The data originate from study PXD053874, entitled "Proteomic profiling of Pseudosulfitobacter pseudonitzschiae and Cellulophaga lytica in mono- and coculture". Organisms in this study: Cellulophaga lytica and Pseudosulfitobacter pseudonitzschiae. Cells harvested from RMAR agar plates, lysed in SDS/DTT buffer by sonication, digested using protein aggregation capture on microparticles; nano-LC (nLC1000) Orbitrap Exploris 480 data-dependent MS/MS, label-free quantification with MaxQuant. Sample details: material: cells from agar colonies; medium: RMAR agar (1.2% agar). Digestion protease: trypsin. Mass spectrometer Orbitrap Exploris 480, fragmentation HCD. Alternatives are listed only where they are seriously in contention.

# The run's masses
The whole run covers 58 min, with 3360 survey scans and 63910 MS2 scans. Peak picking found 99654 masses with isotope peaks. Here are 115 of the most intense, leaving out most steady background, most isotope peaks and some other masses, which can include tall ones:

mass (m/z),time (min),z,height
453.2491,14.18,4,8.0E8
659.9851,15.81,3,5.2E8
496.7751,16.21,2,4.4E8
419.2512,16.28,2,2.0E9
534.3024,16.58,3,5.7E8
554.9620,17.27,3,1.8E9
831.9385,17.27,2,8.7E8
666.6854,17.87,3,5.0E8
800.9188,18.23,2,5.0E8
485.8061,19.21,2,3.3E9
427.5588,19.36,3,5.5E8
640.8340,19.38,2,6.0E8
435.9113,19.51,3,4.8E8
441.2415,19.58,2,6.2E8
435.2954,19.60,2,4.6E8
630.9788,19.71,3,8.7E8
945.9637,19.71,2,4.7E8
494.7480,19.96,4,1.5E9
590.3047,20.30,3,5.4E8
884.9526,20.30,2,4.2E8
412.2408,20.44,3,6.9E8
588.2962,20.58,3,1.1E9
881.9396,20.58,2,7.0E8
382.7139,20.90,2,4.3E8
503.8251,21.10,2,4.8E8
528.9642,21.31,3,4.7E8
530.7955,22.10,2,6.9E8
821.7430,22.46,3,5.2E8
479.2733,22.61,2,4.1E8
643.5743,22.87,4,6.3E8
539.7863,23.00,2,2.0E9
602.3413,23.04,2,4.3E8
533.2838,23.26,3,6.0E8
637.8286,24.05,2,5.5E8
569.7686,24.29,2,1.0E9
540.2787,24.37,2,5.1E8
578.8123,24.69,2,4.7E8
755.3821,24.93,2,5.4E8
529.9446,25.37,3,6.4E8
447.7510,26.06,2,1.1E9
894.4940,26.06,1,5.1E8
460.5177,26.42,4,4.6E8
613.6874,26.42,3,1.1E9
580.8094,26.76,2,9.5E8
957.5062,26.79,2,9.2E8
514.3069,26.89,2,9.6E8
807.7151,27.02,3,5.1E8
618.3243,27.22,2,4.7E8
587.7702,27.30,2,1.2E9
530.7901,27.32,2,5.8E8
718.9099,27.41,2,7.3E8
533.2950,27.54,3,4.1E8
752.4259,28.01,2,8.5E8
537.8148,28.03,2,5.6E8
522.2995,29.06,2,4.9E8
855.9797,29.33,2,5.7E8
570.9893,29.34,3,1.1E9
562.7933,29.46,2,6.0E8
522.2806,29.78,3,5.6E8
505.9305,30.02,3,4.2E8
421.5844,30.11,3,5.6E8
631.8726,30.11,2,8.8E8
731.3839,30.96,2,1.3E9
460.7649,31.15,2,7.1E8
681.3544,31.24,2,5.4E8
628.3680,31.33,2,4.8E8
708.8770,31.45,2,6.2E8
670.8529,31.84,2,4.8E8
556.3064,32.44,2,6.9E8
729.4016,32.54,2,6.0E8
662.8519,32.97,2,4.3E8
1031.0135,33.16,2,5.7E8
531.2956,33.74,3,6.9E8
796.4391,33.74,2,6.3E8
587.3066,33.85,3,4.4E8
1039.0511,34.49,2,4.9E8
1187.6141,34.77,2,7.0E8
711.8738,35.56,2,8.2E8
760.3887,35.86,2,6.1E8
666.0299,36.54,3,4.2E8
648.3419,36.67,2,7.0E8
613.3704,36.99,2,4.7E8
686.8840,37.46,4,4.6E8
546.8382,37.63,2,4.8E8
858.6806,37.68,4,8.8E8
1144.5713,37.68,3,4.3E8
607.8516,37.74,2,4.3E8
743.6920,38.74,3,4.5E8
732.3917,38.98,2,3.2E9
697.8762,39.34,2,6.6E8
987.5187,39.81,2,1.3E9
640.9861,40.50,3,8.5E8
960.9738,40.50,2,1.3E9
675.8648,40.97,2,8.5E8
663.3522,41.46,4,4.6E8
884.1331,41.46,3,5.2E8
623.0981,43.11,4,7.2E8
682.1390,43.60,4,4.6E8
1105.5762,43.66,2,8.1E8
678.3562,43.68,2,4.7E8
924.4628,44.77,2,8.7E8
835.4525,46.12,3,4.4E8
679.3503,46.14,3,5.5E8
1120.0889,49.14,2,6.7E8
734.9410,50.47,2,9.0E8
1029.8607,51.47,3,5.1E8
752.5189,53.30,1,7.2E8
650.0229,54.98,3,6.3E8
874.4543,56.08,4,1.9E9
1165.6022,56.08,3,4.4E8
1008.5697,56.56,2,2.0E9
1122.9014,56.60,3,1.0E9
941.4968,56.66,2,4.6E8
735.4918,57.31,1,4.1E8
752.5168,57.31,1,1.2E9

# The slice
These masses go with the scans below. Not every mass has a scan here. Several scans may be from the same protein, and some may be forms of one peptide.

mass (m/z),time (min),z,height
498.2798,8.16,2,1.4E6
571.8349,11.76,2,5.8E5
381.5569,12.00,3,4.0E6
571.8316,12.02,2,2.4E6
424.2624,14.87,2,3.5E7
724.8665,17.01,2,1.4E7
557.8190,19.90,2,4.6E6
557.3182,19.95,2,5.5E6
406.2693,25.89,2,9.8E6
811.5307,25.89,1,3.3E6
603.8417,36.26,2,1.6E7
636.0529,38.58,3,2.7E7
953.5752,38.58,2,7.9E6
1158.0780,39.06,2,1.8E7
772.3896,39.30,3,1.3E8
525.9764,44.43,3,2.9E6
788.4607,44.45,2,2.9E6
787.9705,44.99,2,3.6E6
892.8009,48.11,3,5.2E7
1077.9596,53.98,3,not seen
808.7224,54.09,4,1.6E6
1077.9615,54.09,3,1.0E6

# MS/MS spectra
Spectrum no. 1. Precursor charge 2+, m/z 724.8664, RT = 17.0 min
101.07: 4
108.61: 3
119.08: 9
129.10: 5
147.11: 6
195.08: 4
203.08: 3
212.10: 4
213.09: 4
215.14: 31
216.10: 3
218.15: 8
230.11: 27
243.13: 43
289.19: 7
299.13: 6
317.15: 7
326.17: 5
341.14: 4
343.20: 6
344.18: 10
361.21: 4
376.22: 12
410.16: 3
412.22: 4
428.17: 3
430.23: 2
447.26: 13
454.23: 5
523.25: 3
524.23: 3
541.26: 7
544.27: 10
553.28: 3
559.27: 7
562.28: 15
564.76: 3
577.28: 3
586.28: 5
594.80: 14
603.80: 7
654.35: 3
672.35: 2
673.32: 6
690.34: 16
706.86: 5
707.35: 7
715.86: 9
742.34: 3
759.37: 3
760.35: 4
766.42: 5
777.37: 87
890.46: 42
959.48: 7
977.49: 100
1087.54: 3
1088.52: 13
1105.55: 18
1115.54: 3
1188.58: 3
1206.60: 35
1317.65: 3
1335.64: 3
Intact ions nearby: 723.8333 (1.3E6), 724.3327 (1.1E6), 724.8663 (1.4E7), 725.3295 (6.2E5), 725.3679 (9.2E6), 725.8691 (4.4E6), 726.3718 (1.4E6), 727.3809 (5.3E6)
Shortlist:
1. LETQSLSQDASAAK (prob. 99%)
Source protein: Efflux transporter, RND family, MFP subunit (Celly_2349, F0RGW4)
Fragment assignments: imm(Q) = 101.07; y1-H2O = 129.10; y1 = 147.11; internal-TQ-H2O = 212.10; a2 = 215.14; internal-QS = 216.10; y2 = 218.15; internal-TQ = 230.11; b2 = 243.13; y3 = 289.19; internal-TQS-H2O = 299.13; internal-TQS = 317.15; b3-H2O = 326.17; b3 = 344.18; y4 = 376.22; y5-NH3 = 430.23; y5 = 447.26; b4-H2O = 454.23; b5-H2O = 541.26; y6-H2O = 544.27; y11 2+ = 553.28; b5 = 559.27; y6 = 562.28; y12-H2O 2+ = 594.80; y12 2+ = 603.80; b6 = 672.35; y7-NH3 = 673.32; y7 = 690.34; precursor-H2O 2+ = 715.86; y8-H2O = 759.37; y8-NH3 = 760.35; y8 = 777.37; y9 = 890.46; y10-H2O = 959.48; y10 = 977.49; y11-H2O = 1087.54; y11-NH3 = 1088.52; y11 = 1105.55; y12-H2O = 1188.58; y12 = 1206.60; y13 = 1335.64

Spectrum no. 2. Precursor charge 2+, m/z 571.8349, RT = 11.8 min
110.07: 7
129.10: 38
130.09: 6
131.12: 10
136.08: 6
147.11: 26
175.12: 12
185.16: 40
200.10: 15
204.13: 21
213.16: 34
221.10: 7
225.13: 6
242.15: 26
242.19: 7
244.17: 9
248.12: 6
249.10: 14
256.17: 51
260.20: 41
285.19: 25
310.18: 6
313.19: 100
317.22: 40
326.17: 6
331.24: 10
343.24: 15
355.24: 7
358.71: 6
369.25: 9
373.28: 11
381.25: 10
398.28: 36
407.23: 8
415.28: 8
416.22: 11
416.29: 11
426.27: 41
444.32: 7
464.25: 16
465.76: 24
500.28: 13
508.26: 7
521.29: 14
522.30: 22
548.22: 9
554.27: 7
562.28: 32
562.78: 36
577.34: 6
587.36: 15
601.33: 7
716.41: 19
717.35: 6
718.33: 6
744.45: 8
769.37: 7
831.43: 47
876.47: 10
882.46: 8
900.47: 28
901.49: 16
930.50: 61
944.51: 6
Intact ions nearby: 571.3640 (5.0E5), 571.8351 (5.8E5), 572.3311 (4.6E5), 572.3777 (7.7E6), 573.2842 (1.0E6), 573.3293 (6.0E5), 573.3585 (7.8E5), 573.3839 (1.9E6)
Shortlist:
1. VLVDEGQKVR (prob. 90%)
Source protein: Efflux transporter, RND family, MFP subunit (Celly_2349, F0RGW4)
Fragment assignments: y1 = 175.12; a2 = 185.16; b2 = 213.16; y6 2+ = 358.71; y7 2+ = 416.22; y8 2+ = 465.76; y9 2+ = 522.30; y5 = 587.36; y6 = 716.41; y7 = 831.43; y8 = 930.50

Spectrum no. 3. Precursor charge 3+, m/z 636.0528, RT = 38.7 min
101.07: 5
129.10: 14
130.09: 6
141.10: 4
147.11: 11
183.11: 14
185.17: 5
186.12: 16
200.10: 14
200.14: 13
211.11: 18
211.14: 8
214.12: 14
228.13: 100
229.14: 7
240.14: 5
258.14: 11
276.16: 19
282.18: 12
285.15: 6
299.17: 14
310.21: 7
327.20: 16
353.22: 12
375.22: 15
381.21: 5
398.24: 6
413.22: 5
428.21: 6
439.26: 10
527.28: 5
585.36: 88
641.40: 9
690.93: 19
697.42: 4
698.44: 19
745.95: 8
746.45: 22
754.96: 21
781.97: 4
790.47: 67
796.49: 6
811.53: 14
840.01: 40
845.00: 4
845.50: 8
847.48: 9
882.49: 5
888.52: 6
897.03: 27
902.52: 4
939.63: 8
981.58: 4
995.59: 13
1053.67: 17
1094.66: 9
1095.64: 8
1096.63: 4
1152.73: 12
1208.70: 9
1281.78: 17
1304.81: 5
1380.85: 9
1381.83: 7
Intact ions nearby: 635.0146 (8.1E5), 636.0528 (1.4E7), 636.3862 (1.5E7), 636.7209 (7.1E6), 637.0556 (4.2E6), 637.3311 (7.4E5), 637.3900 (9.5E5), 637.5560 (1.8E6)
Shortlist:
1. INVAQVEVNKLIPLVEK (prob. 99%)
Source protein: Efflux transporter, RND family, MFP subunit (Celly_2349, F0RGW4)
Fragment assignments: imm(Q) = 101.07; y1-H2O = 129.10; y1-NH3 = 130.09; y1 = 147.11; internal-NV-CO = 186.12; internal-AQ = 200.10; a2 = 200.14; b2-NH3 = 211.11; internal-IP = 211.14; internal-NV = 214.12; b2 = 228.13; y2-H2O = 258.14; y2 = 276.16; internal-NVA = 285.15; internal-VAQ = 299.17; internal-PLV = 310.21; b3 = 327.20; y3 = 375.22; b4-NH3 = 381.21; b4 = 398.24; internal-NVAQ = 413.22; y5 = 585.36; y12 2+ = 690.93; y6 = 698.44; y13-H2O 2+ = 745.95; y13-NH3 2+ = 746.45; y13 2+ = 754.96; y14-NH3 2+ = 781.97; y14 2+ = 790.47; y7 = 811.53; y15 2+ = 840.01; y16-NH3 2+ = 888.52; y16 2+ = 897.03; y8 = 939.63; y9 = 1053.67; y10 = 1152.73; b11 = 1208.70; y11 = 1281.78; y12 = 1380.85

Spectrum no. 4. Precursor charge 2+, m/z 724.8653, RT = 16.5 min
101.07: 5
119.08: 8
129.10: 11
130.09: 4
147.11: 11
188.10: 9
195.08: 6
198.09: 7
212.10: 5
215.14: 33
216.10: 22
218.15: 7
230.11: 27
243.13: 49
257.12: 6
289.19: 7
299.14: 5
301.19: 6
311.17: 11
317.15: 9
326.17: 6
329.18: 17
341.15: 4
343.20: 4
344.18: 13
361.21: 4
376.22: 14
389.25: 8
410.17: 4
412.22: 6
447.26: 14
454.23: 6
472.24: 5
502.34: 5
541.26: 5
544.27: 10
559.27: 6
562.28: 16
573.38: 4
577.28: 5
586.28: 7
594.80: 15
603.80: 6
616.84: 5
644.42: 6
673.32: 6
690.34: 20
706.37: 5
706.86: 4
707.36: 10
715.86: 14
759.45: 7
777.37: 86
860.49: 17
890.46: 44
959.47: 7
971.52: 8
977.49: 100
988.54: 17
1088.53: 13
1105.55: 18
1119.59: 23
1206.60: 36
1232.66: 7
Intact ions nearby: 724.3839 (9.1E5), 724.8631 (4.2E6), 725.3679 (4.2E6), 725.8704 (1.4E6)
Same precursor as scan 1. Recurring here: that scan's y6, y7, y8, y9, y10, y11, y12 and y12 2+.
Shortlist:
1. LETQSLSQDASAAK (prob. 99%)
Source protein: Efflux transporter, RND family, MFP subunit (Celly_2349, F0RGW4)
Fragment assignments: imm(Q) = 101.07; y1-H2O = 129.10; y1-NH3 = 130.09; y1 = 147.11; internal-QS-CO = 188.10; internal-QS-H2O = 198.09; internal-TQ-H2O = 212.10; a2 = 215.14; internal-QS = 216.10; y2 = 218.15; internal-TQ = 230.11; b2 = 243.13; y3 = 289.19; internal-TQS-H2O = 299.14; internal-QSL-H2O = 311.17; internal-TQS = 317.15; b3-H2O = 326.17; internal-QSL = 329.18; b3 = 344.18; y4 = 376.22; y5 = 447.26; b4-H2O = 454.23; b4 = 472.24; b5-H2O = 541.26; y6-H2O = 544.27; b5 = 559.27; y6 = 562.28; y12-H2O 2+ = 594.80; y12 2+ = 603.80; y7-NH3 = 673.32; y7 = 690.34; precursor-H2O 2+ = 715.86; y8 = 777.37; y9 = 890.46; y10-H2O = 959.47; y10 = 977.49; y11-NH3 = 1088.53; y11 = 1105.55; y12 = 1206.60

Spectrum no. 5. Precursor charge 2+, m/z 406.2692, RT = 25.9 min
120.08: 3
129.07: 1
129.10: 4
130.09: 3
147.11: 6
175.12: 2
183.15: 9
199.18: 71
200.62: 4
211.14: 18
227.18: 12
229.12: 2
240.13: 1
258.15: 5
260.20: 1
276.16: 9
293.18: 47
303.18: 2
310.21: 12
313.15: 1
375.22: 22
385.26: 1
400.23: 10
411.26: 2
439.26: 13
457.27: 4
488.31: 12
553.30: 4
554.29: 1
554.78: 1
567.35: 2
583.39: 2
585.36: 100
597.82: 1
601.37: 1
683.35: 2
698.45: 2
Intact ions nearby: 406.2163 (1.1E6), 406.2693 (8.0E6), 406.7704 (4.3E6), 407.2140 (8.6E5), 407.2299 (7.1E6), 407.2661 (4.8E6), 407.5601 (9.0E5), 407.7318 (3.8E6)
Compared with scan 3, the neutral mass is about 1094.61 Da lighter. The peaks in common include scan 3's y1, y2, y3, y5 and y6.
Shortlist:
1. LIPLVEK (prob. 95%)
Source protein: Efflux transporter, RND family, MFP subunit (Celly_2349, F0RGW4)
Fragment assignments: y1-H2O = 129.10; y1-NH3 = 130.09; y1 = 147.11; internal-IP-CO = 183.15; a2 = 199.18; internal-IP = 211.14; b2 = 227.18; internal-VE = 229.12; y2-H2O = 258.15; y2 = 276.16; y5 2+ = 293.18; internal-PLV = 310.21; y3 = 375.22; internal-PLVE = 439.26; y4 = 488.31; y5-H2O = 567.35; y5 = 585.36; y6 = 698.45

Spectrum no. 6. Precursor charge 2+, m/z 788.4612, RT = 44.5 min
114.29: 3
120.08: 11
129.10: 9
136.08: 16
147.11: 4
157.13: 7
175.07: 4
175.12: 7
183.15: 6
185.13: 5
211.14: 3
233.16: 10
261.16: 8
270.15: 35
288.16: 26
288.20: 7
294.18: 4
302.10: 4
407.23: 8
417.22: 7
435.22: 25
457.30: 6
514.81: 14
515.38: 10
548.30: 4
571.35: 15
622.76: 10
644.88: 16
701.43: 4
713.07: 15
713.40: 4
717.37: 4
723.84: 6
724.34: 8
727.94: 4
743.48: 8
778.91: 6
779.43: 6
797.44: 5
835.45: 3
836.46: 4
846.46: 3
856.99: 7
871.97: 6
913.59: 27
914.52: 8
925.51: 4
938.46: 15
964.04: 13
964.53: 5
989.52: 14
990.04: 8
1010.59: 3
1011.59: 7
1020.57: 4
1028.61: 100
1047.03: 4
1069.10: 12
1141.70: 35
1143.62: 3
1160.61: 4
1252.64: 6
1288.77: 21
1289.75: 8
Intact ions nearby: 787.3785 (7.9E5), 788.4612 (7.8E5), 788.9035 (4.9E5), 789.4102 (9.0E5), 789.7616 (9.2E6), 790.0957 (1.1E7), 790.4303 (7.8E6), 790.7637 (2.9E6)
Shortlist:
1. SSIFIN[Deamidated]GILDKLVR (prob. 99%)
Source protein: NusB antitermination factor (Celly_0129, F0RG04)
Fragment assignments: imm(F) = 120.08; b2 = 175.07; y1 = 175.12; internal-IF-CO = 233.16; internal-IF = 261.16; b3-H2O = 270.15; b3 = 288.16; a4 = 407.23; b4-H2O = 417.22; b4 = 435.22; y8 2+ = 457.30; y9 2+ = 514.81; y10 2+ = 571.35; y11 2+ = 644.88; y12 2+ = 701.43; y6 = 743.48; y8 = 913.59; y9-H2O = 1010.59; y9-NH3 = 1011.59; y9 = 1028.61; y10 = 1141.70; y11 = 1288.77

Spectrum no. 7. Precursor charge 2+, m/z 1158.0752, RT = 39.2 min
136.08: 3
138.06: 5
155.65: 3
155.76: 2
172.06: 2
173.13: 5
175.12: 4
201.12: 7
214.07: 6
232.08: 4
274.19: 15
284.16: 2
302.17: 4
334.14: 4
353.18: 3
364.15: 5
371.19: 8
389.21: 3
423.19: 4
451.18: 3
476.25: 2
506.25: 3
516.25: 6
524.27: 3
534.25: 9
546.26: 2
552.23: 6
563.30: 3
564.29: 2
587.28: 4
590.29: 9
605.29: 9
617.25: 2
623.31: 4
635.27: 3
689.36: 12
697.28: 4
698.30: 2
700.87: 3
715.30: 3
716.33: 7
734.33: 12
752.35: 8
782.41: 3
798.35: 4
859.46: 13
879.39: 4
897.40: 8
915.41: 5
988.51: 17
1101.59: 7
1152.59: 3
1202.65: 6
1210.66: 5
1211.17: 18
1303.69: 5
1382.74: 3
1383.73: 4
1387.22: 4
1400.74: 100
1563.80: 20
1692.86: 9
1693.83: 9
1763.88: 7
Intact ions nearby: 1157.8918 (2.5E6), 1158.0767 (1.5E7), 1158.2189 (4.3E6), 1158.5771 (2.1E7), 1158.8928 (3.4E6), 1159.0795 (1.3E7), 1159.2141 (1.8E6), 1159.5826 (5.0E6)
Shortlist:
1. TVTSYAEYPTTIEGIVNSDVR (prob. 99%)
Source protein: Efflux transporter, RND family, MFP subunit (Celly_2349, F0RGW4)
Fragment assignments: imm(Y) = 136.08; a2 = 173.13; y1 = 175.12; b2 = 201.12; y2 = 274.19; b3-H2O = 284.16; b3 = 302.17; internal-YAE = 364.15; b4-H2O = 371.19; b4 = 389.21; internal-TSYA = 423.19; y4 = 476.25; b5-H2O = 534.25; y5 = 590.29; b6-H2O = 605.29; b6 = 623.31; y6 = 689.36; y13 2+ = 700.87; b7-H2O = 734.33; b7 = 752.35; y14 2+ = 782.41; y8 = 859.46; b8-H2O = 897.40; b8 = 915.41; y9 = 988.51; y10 = 1101.59; y11 = 1202.65; y12 = 1303.69; y13-H2O = 1382.74; y13-NH3 = 1383.73; y13 = 1400.74; y14 = 1563.80; y15 = 1692.86; y16 = 1763.88

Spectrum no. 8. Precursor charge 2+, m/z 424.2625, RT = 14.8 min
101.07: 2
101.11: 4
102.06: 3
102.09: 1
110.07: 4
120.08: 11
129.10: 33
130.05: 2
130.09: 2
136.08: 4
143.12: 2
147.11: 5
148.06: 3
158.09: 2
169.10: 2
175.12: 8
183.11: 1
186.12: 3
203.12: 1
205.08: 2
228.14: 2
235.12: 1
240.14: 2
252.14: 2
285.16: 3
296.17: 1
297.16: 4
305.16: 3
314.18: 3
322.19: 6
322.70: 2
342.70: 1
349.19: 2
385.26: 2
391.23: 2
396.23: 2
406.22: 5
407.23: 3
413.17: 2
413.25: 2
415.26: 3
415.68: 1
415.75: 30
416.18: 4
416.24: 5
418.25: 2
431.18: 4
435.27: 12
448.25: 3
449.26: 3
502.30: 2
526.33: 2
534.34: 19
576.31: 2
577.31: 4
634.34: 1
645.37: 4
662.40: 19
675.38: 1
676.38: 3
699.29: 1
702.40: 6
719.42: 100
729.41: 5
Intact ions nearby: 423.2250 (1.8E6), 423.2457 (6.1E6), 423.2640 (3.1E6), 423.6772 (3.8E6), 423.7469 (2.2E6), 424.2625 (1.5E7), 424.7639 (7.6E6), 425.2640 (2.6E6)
Shortlist:
1. KGQVLFR (prob. 99%)
Source protein: Efflux transporter, RND family, MFP subunit (Celly_2349, F0RGW4)
Fragment assignments: imm(Q) = 101.07; a1 = 101.11; imm(F) = 120.08; y1-NH3 = 158.09; b2-NH3 = 169.10; y1 = 175.12; b2 = 186.12; internal-GQV = 285.16; b3-H2O = 296.17; b3-NH3 = 297.16; y2-NH3 = 305.16; b3 = 314.18; y2 = 322.19; a4 = 385.26; b4-NH3 = 396.23; b4 = 413.25; precursor-H2O 2+ = 415.26; precursor-NH3 2+ = 415.75; y3-NH3 = 418.25; y3 = 435.27; y4 = 534.34; y5-NH3 = 645.37; y5 = 662.40; y6-NH3 = 702.40; y6 = 719.42

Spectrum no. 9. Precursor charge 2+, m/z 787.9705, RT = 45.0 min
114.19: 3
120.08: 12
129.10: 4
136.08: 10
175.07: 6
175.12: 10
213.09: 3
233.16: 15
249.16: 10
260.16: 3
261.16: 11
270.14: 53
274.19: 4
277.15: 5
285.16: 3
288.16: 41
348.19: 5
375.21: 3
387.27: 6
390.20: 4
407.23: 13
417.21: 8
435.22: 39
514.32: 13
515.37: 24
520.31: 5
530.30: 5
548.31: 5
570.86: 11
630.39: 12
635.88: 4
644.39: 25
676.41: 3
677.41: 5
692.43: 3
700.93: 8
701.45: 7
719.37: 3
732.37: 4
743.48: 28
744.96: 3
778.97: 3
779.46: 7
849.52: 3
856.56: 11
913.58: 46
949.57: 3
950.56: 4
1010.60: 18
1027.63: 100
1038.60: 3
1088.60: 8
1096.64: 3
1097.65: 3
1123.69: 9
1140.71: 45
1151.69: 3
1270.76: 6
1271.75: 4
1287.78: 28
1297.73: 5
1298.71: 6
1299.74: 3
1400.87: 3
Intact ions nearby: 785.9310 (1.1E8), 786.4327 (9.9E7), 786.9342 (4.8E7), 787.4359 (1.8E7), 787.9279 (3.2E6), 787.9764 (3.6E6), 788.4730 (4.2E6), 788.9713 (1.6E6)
Against scan 6, this peptide measures about 0.98 Da lighter. The peaks in common include that scan's b2, b3, b4, y1, y6 and y8. Shifted by that mass, divided by the ion's charge: that scan's y9 to 1027.63, y9 2+ to 514.32, y10 to 1140.71, y10 2+ to 570.86, y11 to 1287.78.
Shortlist:
1. SSIFINGILDKLVR (prob. 99%)
Source protein: NusB antitermination factor (Celly_0129, F0RG04)
Fragment assignments: imm(F) = 120.08; b2 = 175.07; y1 = 175.12; internal-IF-CO = 233.16; a3 = 260.16; internal-IF = 261.16; b3-H2O = 270.14; y2 = 274.19; internal-ING = 285.16; b3 = 288.16; internal-SIF = 348.19; internal-FIN = 375.21; y3 = 387.27; a4 = 407.23; b4-H2O = 417.21; b4 = 435.22; y9 2+ = 514.32; y4 = 515.37; a5 = 520.31; b5-H2O = 530.30; b5 = 548.31; y10 2+ = 570.86; y5 = 630.39; y11-NH3 2+ = 635.88; y11 2+ = 644.39; y12-NH3 2+ = 692.43; y12 2+ = 700.93; b7 = 719.37; y6 = 743.48; precursor-H2O 2+ = 778.97; y7 = 856.56; y8 = 913.58; y9-NH3 = 1010.60; y9 = 1027.63; y10-NH3 = 1123.69; y10 = 1140.71; y11-NH3 = 1270.76; y11 = 1287.78; y12 = 1400.87

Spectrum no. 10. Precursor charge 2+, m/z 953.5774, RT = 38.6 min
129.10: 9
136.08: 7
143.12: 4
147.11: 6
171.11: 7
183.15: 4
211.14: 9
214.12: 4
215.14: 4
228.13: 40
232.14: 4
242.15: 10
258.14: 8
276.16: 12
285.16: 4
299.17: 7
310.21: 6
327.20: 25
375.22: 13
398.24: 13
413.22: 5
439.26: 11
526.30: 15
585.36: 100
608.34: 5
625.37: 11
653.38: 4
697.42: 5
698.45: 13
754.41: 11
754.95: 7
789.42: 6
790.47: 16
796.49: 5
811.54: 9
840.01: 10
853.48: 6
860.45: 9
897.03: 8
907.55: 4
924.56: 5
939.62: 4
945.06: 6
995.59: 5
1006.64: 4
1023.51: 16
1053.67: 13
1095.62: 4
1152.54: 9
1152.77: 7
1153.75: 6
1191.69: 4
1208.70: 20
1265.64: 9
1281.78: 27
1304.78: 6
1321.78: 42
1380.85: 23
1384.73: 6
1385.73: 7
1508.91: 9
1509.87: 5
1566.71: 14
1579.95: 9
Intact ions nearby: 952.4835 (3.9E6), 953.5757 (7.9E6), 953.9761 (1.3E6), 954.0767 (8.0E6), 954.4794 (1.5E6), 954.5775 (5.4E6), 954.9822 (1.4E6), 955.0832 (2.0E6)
The same neutral mass as scan 3, in a different charge state and at about the same time. Shared peaks include scan 3's y8, y9, y11, y12, y13 2+, y14 2+, y15 2+ and y16 2+.
Shortlist:
1. INVAQVEVNKLIPLVEK (prob. 99%)
Source protein: Efflux transporter, RND family, MFP subunit (Celly_2349, F0RGW4)
Fragment assignments: y1-H2O = 129.10; internal-VA-CO = 143.12; y1 = 147.11; internal-VA = 171.11; internal-IP-CO = 183.15; internal-IP = 211.14; internal-NV = 214.12; b2 = 228.13; y2-H2O = 258.14; y2 = 276.16; internal-NVA = 285.16; internal-VAQ = 299.17; internal-PLV = 310.21; b3 = 327.20; y3 = 375.22; b4 = 398.24; internal-NVAQ = 413.22; internal-PLVE = 439.26; b5 = 526.30; y5 = 585.36; b6-NH3 = 608.34; b6 = 625.37; y6 = 698.45; b7 = 754.41; y13 2+ = 754.95; y14 2+ = 790.47; y7 = 811.54; y15 2+ = 840.01; b8 = 853.48; y16 2+ = 897.03; y8 = 939.62; precursor-NH3 2+ = 945.06; y9 = 1053.67; b10 = 1095.62; b11 = 1208.70; y11 = 1281.78; b12 = 1321.78; y12 = 1380.85; y13 = 1508.91; y14 = 1579.95

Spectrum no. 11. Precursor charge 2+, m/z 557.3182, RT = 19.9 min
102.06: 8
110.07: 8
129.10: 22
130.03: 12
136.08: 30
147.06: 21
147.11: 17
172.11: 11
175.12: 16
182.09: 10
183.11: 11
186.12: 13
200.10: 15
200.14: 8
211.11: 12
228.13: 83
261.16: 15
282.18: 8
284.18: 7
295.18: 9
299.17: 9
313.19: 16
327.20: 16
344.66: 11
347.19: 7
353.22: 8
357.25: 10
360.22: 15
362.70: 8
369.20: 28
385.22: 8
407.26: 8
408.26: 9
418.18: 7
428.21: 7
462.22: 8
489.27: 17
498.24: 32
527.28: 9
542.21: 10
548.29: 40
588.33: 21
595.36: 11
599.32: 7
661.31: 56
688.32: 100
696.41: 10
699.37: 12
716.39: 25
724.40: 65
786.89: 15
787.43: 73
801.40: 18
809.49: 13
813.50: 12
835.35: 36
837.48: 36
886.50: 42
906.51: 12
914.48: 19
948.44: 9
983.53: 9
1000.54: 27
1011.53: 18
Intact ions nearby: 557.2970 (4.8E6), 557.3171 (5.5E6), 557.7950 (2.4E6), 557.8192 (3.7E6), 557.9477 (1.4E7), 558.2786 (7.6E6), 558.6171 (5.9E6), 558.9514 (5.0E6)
Relative to scan 3, the neutral mass is about 792.51 Da lighter. Shared peaks include that scan's b2, b3 and y1. Moved by the same mass: that scan's y9 to 261.16 (y2 here), y10 to 360.22 (y3 here), y11 to 489.27 (y4 here), y12 to 588.33 (y5 here).
Shortlist:
1. INVAQVEVNK (prob. 99%)
Source protein: Efflux transporter, RND family, MFP subunit (Celly_2349, F0RGW4)
Fragment assignments: imm(E) = 102.06; y1-H2O = 129.10; y1 = 147.11; a2 = 200.14; b2-NH3 = 211.11; b2 = 228.13; y2 = 261.16; internal-VAQ = 299.17; b3 = 327.20; y3 = 360.22; internal-AQVE = 428.21; y4 = 489.27; y5 = 588.33; y6-NH3 = 699.37; y6 = 716.39; y7 = 787.43; y8 = 886.50; y9 = 1000.54
Likely co-fragmented peptide: QALLPEDAEK (2+, m/z 557.29): b2 = 200.10; b3 = 313.19; y3 = 347.19; y4 = 462.22; y6 = 688.32; y7 = 801.40; y8 = 914.48

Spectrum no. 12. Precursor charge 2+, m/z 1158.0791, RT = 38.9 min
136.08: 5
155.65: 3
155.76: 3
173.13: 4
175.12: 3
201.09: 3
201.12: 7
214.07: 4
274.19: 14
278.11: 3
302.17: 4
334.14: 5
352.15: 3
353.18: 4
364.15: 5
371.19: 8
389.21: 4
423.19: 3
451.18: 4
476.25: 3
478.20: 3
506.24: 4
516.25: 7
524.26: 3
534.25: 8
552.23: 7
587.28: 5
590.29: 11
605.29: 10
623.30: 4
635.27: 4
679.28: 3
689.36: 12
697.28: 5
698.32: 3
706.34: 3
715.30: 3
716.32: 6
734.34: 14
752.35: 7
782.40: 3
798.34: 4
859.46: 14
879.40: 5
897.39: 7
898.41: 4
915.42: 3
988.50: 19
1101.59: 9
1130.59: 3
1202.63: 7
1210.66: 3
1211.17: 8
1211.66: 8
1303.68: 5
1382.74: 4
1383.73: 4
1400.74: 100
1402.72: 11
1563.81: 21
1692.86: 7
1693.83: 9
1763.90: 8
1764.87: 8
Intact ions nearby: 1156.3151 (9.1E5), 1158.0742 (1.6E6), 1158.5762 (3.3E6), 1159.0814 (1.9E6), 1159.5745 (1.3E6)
The same precursor as scan 7 and at about the same time. Recurring here: scan 7's y10, y11, y12, y13, y14, y14 2+, y15 and y16.
Shortlist:
1. TVTSYAEYPTTIEGIVNSDVR (prob. 99%)
Source protein: Efflux transporter, RND family, MFP subunit (Celly_2349, F0RGW4)
Fragment assignments: imm(Y) = 136.08; a2 = 173.13; y1 = 175.12; internal-AE = 201.09; b2 = 201.12; y2 = 274.19; b3 = 302.17; internal-TSY-H2O = 334.14; internal-TSY = 352.15; internal-YAE = 364.15; b4-H2O = 371.19; b4 = 389.21; internal-TSYA = 423.19; internal-SYAE = 451.18; y4 = 476.25; b5-H2O = 534.25; y5 = 590.29; b6-H2O = 605.29; b6 = 623.30; y6 = 689.36; b7-H2O = 734.34; b7 = 752.35; y14 2+ = 782.40; y8 = 859.46; b8-H2O = 897.39; b8 = 915.42; y9 = 988.50; y10 = 1101.59; y11 = 1202.63; y12 = 1303.68; y13-H2O = 1382.74; y13-NH3 = 1383.73; y13 = 1400.74; y14 = 1563.81; y15 = 1692.86; y16 = 1763.90

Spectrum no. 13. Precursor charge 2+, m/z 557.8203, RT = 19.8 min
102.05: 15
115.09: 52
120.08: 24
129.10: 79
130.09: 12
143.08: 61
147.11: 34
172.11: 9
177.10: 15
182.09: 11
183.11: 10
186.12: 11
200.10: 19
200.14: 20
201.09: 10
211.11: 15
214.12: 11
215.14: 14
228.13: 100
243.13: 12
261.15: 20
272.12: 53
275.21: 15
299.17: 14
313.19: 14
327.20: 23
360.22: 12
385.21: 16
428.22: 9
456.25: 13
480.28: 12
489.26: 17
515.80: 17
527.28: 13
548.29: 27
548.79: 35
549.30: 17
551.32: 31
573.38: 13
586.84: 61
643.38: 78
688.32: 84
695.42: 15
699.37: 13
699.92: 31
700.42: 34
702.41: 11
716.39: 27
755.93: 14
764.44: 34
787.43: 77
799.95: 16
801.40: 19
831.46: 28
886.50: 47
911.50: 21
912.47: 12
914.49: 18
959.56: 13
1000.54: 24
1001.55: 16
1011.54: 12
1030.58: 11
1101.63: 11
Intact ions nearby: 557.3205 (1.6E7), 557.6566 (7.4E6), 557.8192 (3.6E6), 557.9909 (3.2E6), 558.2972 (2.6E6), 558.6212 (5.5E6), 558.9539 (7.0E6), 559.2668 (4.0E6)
Shortlist:
1. INVAQVEVNK as its M+1 isotope (prob. 99%)
Source protein: Efflux transporter, RND family, MFP subunit (Celly_2349, F0RGW4)
Fragment assignments: imm(E) = 102.05; y1-H2O = 129.10; y1-NH3 = 130.09; y1 = 147.11; a2 = 200.14; b2-NH3 = 211.11; b2 = 228.13; y2 = 261.15; internal-VAQ = 299.17; b3 = 327.20; y3 = 360.22; y7-H2O 2+ = 385.21; internal-AQVE = 428.22; internal-QVEV = 456.25; y4 = 489.26; y6-NH3 = 699.37; y6 = 716.39; y7 = 787.43; y8 = 886.50; y9 = 1000.54

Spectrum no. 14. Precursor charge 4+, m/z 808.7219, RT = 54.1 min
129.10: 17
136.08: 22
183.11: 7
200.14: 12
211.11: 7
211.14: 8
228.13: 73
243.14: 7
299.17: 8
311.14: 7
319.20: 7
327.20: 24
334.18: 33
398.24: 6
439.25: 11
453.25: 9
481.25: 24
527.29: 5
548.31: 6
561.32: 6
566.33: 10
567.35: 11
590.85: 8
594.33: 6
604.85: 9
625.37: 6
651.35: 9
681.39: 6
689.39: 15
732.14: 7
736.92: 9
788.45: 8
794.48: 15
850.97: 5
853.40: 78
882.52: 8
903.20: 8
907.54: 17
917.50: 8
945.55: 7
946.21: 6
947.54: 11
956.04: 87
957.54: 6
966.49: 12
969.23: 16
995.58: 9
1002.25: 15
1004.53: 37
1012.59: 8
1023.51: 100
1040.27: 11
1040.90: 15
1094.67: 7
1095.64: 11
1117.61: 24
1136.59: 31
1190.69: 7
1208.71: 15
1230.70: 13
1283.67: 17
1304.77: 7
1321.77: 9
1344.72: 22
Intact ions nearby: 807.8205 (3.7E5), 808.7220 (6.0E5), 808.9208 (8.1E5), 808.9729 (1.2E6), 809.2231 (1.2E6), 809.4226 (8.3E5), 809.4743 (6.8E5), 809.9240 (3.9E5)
Against scan 10, the neutral mass is about 1325.72 Da heavier. Shared peaks include scan 10's b2, b3, b4, b6, b11 and b12.
Shortlist:
1. INVAQVEVNKLIPLVEKNIISEVQLETAK (prob. 99%)
Source protein: Efflux transporter, RND family, MFP subunit (Celly_2349, F0RGW4)
Fragment assignments: y1-H2O = 129.10; a2 = 200.14; b2-NH3 = 211.11; internal-IP = 211.14; b2 = 228.13; internal-NK = 243.14; internal-VAQ = 299.17; y3 = 319.20; b3 = 327.20; b4 = 398.24; b10 2+ = 548.31; y5 = 561.32; internal-PLVEK = 567.35; b11 2+ = 604.85; b6 = 625.37; y6 = 689.39; y13 2+ = 736.92; y7 = 788.45; y15 2+ = 850.97; y8 = 917.50; y25 3+ = 945.55; y17-NH3 2+ = 947.54; y17 2+ = 956.04; y26 3+ = 969.23; y27 3+ = 1002.25; y9 = 1004.53; y18 2+ = 1012.59; y28 3+ = 1040.27; y10 = 1117.61; b11-H2O = 1190.69; b11 = 1208.71; y11 = 1230.70; b12-NH3 = 1304.77; b12 = 1321.77; y12 = 1344.72
Likely co-fragmented peptide: GLYFIGLPWMYTR (2+, m/z 808.92): b3 = 334.18; b4 = 481.25; b5 = 594.33; b6 = 651.35; y6 = 853.40; y7 = 966.49; y8 = 1023.51; y9 = 1136.59; y10 = 1283.67

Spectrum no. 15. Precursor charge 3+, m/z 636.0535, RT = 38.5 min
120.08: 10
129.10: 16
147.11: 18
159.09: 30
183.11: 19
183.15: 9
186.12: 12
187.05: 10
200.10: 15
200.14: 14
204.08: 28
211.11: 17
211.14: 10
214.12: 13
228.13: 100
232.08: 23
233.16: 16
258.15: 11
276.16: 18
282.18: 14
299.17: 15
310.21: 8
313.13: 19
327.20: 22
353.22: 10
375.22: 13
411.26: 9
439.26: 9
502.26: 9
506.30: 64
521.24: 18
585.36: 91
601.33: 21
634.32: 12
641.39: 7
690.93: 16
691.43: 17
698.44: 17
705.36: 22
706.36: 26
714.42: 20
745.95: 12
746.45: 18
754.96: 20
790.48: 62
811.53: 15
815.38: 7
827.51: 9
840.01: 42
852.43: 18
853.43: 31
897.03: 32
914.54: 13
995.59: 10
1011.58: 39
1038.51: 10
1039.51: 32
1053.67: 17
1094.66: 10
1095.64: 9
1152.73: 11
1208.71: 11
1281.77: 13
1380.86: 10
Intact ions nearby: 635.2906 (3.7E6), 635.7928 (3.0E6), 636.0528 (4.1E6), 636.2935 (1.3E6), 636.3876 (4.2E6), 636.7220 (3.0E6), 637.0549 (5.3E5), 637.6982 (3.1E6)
Same neutral mass as scan 10, in a different charge state and at about the same time. Shared peaks include that scan's y6, y7, y9, y11, y13 2+, y14 2+, y15 2+ and y16 2+.
Shortlist:
1. INVAQVEVNKLIPLVEK (prob. 99%)
Source protein: Efflux transporter, RND family, MFP subunit (Celly_2349, F0RGW4)
Fragment assignments: y1-H2O = 129.10; y1 = 147.11; internal-IP-CO = 183.15; internal-NV-CO = 186.12; internal-AQ = 200.10; a2 = 200.14; b2-NH3 = 211.11; internal-IP = 211.14; internal-NV = 214.12; b2 = 228.13; y2-H2O = 258.15; y2 = 276.16; internal-VAQ = 299.17; internal-PLV = 310.21; b3 = 327.20; y3 = 375.22; y5 = 585.36; y11 2+ = 641.39; y12 2+ = 690.93; y12 2+ isotope = 691.43; y6 = 698.44; y13-H2O 2+ = 745.95; y13-NH3 2+ = 746.45; y13 2+ = 754.96; y14 2+ = 790.48; y7 = 811.53; y15 2+ = 840.01; y16 2+ = 897.03; y9 = 1053.67; y10 = 1152.73; b11 = 1208.71; y11 = 1281.77

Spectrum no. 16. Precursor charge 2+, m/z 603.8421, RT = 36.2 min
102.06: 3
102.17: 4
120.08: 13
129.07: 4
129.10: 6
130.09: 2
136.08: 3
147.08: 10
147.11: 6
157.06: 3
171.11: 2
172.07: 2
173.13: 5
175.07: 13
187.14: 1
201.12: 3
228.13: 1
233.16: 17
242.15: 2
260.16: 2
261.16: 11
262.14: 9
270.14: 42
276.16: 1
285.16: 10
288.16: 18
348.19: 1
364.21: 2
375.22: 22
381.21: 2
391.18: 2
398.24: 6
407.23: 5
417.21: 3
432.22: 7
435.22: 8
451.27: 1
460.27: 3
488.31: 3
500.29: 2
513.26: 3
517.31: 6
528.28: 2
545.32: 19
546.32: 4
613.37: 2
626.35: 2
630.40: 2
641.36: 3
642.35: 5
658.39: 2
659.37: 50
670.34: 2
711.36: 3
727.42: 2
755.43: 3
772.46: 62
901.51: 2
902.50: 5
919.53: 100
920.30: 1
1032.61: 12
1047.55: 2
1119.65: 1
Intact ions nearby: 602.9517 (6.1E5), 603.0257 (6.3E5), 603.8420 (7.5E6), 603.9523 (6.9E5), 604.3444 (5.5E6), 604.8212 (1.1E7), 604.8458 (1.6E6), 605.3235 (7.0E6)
Compared with scan 9, this peptide measures about 368.26 Da lighter. Shared peaks include scan 9's b2, b3 and b4. Shifted by that mass: that scan's y4 to 147.11 (y1 here), y5 to 262.14 (y2 here), y6 to 375.22 (y3 here), y7 to 488.31 (y4 here), y8 to 545.32 (y5 here).
Shortlist:
1. SSIFINGILDK (prob. 99%)
Source protein: NusB antitermination factor (Celly_0129, F0RG04)
Fragment assignments: imm(F) = 120.08; y1-H2O = 129.10; y1-NH3 = 130.09; a2 = 147.08; y1 = 147.11; b2-H2O = 157.06; internal-GI = 171.11; internal-NG = 172.07; internal-SI-CO = 173.13; b2 = 175.07; internal-SI = 201.12; internal-IN = 228.13; internal-IF-CO = 233.16; a3 = 260.16; internal-IF = 261.16; y2 = 262.14; b3-H2O = 270.14; internal-ING = 285.16; b3 = 288.16; internal-SIF = 348.19; y3 = 375.22; internal-INGI = 398.24; a4 = 407.23; b4-H2O = 417.21; internal-FING = 432.22; b4 = 435.22; y8-H2O 2+ = 451.27; y8 2+ = 460.27; y4 = 488.31; y5 = 545.32; y6-H2O = 641.36; y6-NH3 = 642.35; y6 = 659.37; y7-NH3 = 755.43; y7 = 772.46; y8-H2O = 901.51; y8-NH3 = 902.50; y8 = 919.53; y9 = 1032.61; y10 = 1119.65

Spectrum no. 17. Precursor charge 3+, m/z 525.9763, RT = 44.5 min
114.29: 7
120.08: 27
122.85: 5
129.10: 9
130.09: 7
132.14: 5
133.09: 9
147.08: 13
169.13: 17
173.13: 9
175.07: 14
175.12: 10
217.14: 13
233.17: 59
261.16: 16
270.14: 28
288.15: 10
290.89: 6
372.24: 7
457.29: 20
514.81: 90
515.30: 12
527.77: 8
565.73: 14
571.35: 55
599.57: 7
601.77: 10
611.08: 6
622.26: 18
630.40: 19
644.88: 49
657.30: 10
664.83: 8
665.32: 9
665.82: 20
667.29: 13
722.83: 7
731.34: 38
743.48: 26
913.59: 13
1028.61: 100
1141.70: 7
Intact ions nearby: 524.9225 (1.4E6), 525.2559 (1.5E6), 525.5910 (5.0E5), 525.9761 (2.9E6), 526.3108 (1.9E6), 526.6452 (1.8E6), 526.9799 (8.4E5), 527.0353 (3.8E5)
The same neutral mass as scan 6, in a different charge state and at about the same time. Recurring here: that scan's y6, y8, y8 2+, y9, y9 2+, y10, y10 2+ and y11 2+.
Shortlist:
1. SSIFIN[Deamidated]GILDKLVR (prob. 99%)
Source protein: NusB antitermination factor (Celly_0129, F0RG04)
Fragment assignments: imm(F) = 120.08; a2 = 147.08; b2 = 175.07; y1 = 175.12; internal-IF-CO = 233.17; internal-IF = 261.16; b3-H2O = 270.14; b3 = 288.15; y6 2+ = 372.24; y8 2+ = 457.29; y9 2+ = 514.81; y10 2+ = 571.35; y5 = 630.40; y11 2+ = 644.88; y6 = 743.48; y8 = 913.59; y9 = 1028.61; y10 = 1141.70

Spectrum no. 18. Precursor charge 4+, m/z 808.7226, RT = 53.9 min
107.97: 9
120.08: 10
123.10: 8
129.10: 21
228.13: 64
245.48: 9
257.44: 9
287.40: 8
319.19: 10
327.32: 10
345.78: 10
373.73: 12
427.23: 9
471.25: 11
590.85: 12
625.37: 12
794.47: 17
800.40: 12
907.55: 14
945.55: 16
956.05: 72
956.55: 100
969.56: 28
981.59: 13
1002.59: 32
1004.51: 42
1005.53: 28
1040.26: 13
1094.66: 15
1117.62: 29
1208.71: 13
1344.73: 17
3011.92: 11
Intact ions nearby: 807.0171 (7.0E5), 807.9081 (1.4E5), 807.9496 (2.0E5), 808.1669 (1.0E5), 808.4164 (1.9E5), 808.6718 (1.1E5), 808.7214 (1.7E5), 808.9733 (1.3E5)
The same precursor as scan 14 and at about the same time. Shared peaks include that scan's b11, y3, y9, y10, y12, y17 2+, y25 3+ and y28 3+.
Shortlist:
1. INVAQVEVNKLIPLVEKNIISEVQLETAK (prob. 90%)
Source protein: Efflux transporter, RND family, MFP subunit (Celly_2349, F0RGW4)
Fragment assignments: y1-H2O = 129.10; b2 = 228.13; y3 = 319.19; b6 = 625.37; y25 3+ = 945.55; y17 2+ = 956.05; y17 2+ isotope = 956.55; y9 = 1004.51; y28 3+ = 1040.26; y10 = 1117.62; b11 = 1208.71; y12 = 1344.73

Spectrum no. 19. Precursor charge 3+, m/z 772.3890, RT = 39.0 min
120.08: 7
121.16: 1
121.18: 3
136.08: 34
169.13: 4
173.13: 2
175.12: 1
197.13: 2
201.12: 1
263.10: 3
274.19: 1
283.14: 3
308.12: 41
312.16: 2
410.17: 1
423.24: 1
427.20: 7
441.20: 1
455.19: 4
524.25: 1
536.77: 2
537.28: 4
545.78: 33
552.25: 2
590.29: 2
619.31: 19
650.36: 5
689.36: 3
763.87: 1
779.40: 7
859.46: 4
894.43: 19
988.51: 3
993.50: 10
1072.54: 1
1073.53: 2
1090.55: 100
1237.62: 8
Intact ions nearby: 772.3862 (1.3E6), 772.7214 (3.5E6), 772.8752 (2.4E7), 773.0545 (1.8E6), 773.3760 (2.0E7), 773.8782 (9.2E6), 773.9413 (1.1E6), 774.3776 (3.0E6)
Same neutral mass as scan 12, in a different charge state and at about the same time. Shared peaks include that scan's b2, y1, y2, y5, y6, y8 and y9.
Shortlist:
1. TVTSYAEYPTTIEGIVNSDVR (prob. 90%)
Source protein: Efflux transporter, RND family, MFP subunit (Celly_2349, F0RGW4)
Fragment assignments: imm(Y) = 136.08; a2 = 173.13; y1 = 175.12; b2 = 201.12; y2 = 274.19; y5 = 590.29; y6 = 689.36; y8 = 859.46; y9 = 988.51
Likely co-fragmented peptide: SGYFPVDELNTFR (2+, m/z 772.87): b3 = 308.12; y3 = 423.24; b4 = 455.19; y4 = 537.28; b5 = 552.25; y5 = 650.36; y6 = 779.40; y7 = 894.43; y8 = 993.50; y9 = 1090.55; y10 = 1237.62

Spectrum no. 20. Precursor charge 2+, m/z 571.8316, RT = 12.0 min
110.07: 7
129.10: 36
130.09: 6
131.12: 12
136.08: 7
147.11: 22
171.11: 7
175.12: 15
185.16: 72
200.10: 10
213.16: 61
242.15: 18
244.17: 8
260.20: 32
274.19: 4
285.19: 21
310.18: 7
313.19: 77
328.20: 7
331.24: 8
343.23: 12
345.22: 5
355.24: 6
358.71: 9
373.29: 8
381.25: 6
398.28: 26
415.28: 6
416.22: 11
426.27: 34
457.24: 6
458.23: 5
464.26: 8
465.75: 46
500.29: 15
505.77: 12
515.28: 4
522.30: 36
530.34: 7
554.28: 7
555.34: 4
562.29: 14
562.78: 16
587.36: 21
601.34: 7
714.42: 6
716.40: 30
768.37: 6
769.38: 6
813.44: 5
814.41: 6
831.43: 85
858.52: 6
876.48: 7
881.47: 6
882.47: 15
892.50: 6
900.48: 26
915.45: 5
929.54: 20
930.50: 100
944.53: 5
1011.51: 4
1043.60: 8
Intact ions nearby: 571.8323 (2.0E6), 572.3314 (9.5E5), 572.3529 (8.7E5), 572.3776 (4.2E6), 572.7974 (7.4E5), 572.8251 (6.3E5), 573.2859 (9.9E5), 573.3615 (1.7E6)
Same precursor as scan 2 and at about the same time. Recurring here: scan 2's y5, y6, y6 2+, y7, y7 2+, y8, y8 2+ and y9 2+.
Shortlist:
1. VLVDEGQKVR (prob. 99%)
Source protein: Efflux transporter, RND family, MFP subunit (Celly_2349, F0RGW4)
Fragment assignments: y1 = 175.12; a2 = 185.16; b2 = 213.16; y2 = 274.19; y6 2+ = 358.71; y7 2+ = 416.22; y8-NH3 2+ = 457.24; y8 2+ = 465.75; y9 2+ = 522.30; y4 = 530.34; y5 = 587.36; y6 = 716.40; y7-NH3 = 814.41; y7 = 831.43; y8 = 930.50

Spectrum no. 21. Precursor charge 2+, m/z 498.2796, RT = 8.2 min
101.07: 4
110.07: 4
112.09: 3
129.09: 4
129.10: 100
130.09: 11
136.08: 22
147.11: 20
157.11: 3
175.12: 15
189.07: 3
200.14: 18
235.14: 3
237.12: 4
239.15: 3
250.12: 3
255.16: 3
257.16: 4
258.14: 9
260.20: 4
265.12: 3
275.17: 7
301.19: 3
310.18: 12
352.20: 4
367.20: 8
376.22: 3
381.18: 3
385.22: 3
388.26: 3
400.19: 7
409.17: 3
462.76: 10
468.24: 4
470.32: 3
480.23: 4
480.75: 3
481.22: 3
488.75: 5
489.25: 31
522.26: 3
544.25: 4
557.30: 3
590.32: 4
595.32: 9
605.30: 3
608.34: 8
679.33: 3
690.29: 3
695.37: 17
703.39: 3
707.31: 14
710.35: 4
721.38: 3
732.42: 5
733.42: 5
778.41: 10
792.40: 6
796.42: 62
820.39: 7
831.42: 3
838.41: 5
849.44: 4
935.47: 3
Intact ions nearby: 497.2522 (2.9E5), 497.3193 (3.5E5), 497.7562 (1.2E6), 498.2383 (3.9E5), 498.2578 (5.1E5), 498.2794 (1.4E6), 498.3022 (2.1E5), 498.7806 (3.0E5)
Shortlist:
1. AKTSGYIQK (prob. 99%)
Source protein: Efflux transporter, RND family, MFP subunit (Celly_2349, F0RGW4)
Fragment assignments: imm(Q) = 101.07; y1-H2O = 129.10; y1-NH3 = 130.09; imm(Y) = 136.08; y1 = 147.11; b2 = 200.14; y2-H2O = 257.16; y2-NH3 = 258.14; y2 = 275.17; b3 = 301.19; y3 = 388.26; internal-TSGY = 409.17; y8 2+ = 462.76; y5 = 608.34; y6 = 695.37; b7 = 721.38; y7-H2O = 778.41; y7 = 796.42
Likely co-fragmented peptide: RQDGSYIR (2+, m/z 497.76): y1 = 175.12; b3 = 400.19; b5 = 544.25; y5 = 595.32; b6 = 707.31; y6 = 710.35; b7 = 820.39; y7 = 838.41

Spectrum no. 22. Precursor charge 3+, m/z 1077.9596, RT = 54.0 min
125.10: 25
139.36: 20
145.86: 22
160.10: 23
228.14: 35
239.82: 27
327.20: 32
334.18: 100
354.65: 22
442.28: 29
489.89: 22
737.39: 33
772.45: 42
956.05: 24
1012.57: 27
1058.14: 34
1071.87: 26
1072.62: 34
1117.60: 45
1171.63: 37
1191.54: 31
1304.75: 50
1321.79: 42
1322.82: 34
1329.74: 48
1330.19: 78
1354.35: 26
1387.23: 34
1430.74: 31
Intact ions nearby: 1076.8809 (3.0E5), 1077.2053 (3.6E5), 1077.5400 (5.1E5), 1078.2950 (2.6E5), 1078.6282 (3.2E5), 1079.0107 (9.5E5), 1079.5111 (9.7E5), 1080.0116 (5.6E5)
The same neutral mass as scan 14, in a different charge state and at about the same time. Recurring here: scan 14's b2, b3, b12, y10 and y17 2+.
Shortlist:
1. INVAQVEVNKLIPLVEKNIISEVQLETAK (prob. 60%)
Source protein: Efflux transporter, RND family, MFP subunit (Celly_2349, F0RGW4), if the peptide is right
Fragment assignments: b2 = 228.14; b3 = 327.20; b7-NH3 = 737.39; y17 2+ = 956.05; b19 2+ = 1058.14; y10 = 1117.60; b12-NH3 = 1304.75; b12 = 1321.79

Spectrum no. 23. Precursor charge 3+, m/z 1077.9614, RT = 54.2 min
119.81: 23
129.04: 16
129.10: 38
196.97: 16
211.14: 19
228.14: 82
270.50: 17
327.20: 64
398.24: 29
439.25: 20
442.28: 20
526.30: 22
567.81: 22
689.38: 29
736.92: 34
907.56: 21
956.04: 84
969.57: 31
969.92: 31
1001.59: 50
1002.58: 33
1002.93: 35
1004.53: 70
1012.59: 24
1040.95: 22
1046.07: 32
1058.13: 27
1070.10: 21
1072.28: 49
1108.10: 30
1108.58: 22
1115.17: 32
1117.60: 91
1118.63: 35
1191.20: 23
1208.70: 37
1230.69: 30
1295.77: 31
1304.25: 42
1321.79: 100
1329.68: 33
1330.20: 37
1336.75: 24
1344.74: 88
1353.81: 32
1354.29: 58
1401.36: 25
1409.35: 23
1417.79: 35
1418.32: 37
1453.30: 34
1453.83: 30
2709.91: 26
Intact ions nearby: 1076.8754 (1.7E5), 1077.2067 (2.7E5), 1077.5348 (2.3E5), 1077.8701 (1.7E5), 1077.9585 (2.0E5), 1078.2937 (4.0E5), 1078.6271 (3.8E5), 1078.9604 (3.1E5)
Same neutral mass as scan 18, at another charge and at about the same time. Recurring here: scan 18's b2, b11, y9, y10, y12 and y17 2+.
Shortlist:
1. INVAQVEVNKLIPLVEKNIISEVQLETAK (prob. 90%)
Source protein: Efflux transporter, RND family, MFP subunit (Celly_2349, F0RGW4)
Fragment assignments: y1-H2O = 129.10; internal-IP = 211.14; b2 = 228.14; b3 = 327.20; b4 = 398.24; b5 = 526.30; y6 = 689.38; y13 2+ = 736.92; y17 2+ = 956.04; b18 2+ = 1001.59; y9 = 1004.53; y18 2+ = 1012.59; b19 2+ = 1058.13; precursor-NH3 3+ = 1072.28; y10 = 1117.60; b11 = 1208.70; y11 = 1230.69; y23 2+ = 1304.25; b12 = 1321.79; y12 = 1344.74; y24 2+ = 1353.81

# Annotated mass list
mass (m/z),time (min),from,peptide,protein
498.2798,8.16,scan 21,AKTSGYIQK,"Efflux transporter, RND family, MFP subunit (F0RGW4)"
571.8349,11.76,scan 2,VLVDEGQKVR,"Efflux transporter, RND family, MFP subunit (F0RGW4)"
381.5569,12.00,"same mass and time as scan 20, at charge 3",VLVDEGQKVR,"Efflux transporter, RND family, MFP subunit (F0RGW4)"
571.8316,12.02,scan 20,VLVDEGQKVR,"Efflux transporter, RND family, MFP subunit (F0RGW4)"
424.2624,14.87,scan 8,KGQVLFR,"Efflux transporter, RND family, MFP subunit (F0RGW4)"
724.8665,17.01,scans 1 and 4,LETQSLSQDASAAK,"Efflux transporter, RND family, MFP subunit (F0RGW4)"
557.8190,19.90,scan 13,INVAQVEVNK as its M+1 isotope,"Efflux transporter, RND family, MFP subunit (F0RGW4)"
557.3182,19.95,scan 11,INVAQVEVNK,"Efflux transporter, RND family, MFP subunit (F0RGW4)"
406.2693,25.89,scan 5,LIPLVEK,"Efflux transporter, RND family, MFP subunit (F0RGW4)"
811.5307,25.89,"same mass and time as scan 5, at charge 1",LIPLVEK,"Efflux transporter, RND family, MFP subunit (F0RGW4)"
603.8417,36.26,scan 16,SSIFINGILDK,NusB antitermination factor (F0RG04)
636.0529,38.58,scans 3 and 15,INVAQVEVNKLIPLVEK,"Efflux transporter, RND family, MFP subunit (F0RGW4)"
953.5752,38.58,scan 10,INVAQVEVNKLIPLVEK,"Efflux transporter, RND family, MFP subunit (F0RGW4)"
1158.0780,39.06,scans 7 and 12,TVTSYAEYPTTIEGIVNSDVR,"Efflux transporter, RND family, MFP subunit (F0RGW4)"
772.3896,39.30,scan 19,TVTSYAEYPTTIEGIVNSDVR,"Efflux transporter, RND family, MFP subunit (F0RGW4)"
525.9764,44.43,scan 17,SSIFIN[Deamidated]GILDKLVR,NusB antitermination factor (F0RG04)
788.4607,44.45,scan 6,SSIFIN[Deamidated]GILDKLVR,NusB antitermination factor (F0RG04)
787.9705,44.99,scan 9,SSIFINGILDKLVR,NusB antitermination factor (F0RG04)
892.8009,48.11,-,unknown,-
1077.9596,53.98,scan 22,INVAQVEVNKLIPLVEKNIISEVQLETAK (uncertain),"Efflux transporter, RND family, MFP subunit (F0RGW4), if the peptide is right"
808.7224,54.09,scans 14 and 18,INVAQVEVNKLIPLVEKNIISEVQLETAK,"Efflux transporter, RND family, MFP subunit (F0RGW4)"
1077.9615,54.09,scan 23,INVAQVEVNKLIPLVEKNIISEVQLETAK,"Efflux transporter, RND family, MFP subunit (F0RGW4)"

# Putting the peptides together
- Scans 1, 2, 3, 4, 5, 7, 8, 10, 11, 12, 13, 14, 15, 18, 19, 20, 21 and 23: 9 peptides of Efflux transporter, RND family, MFP subunit (Celly_2349, F0RGW4). These scans cover residues 47-107 and 110-138 of its 376 residues. Scan 22 may belong here too.
- Scans 6, 9, 16 and 17: 2 peptides of NusB antitermination factor (Celly_0129, F0RG04). These scans cover residues 286-299 of its 315 residues.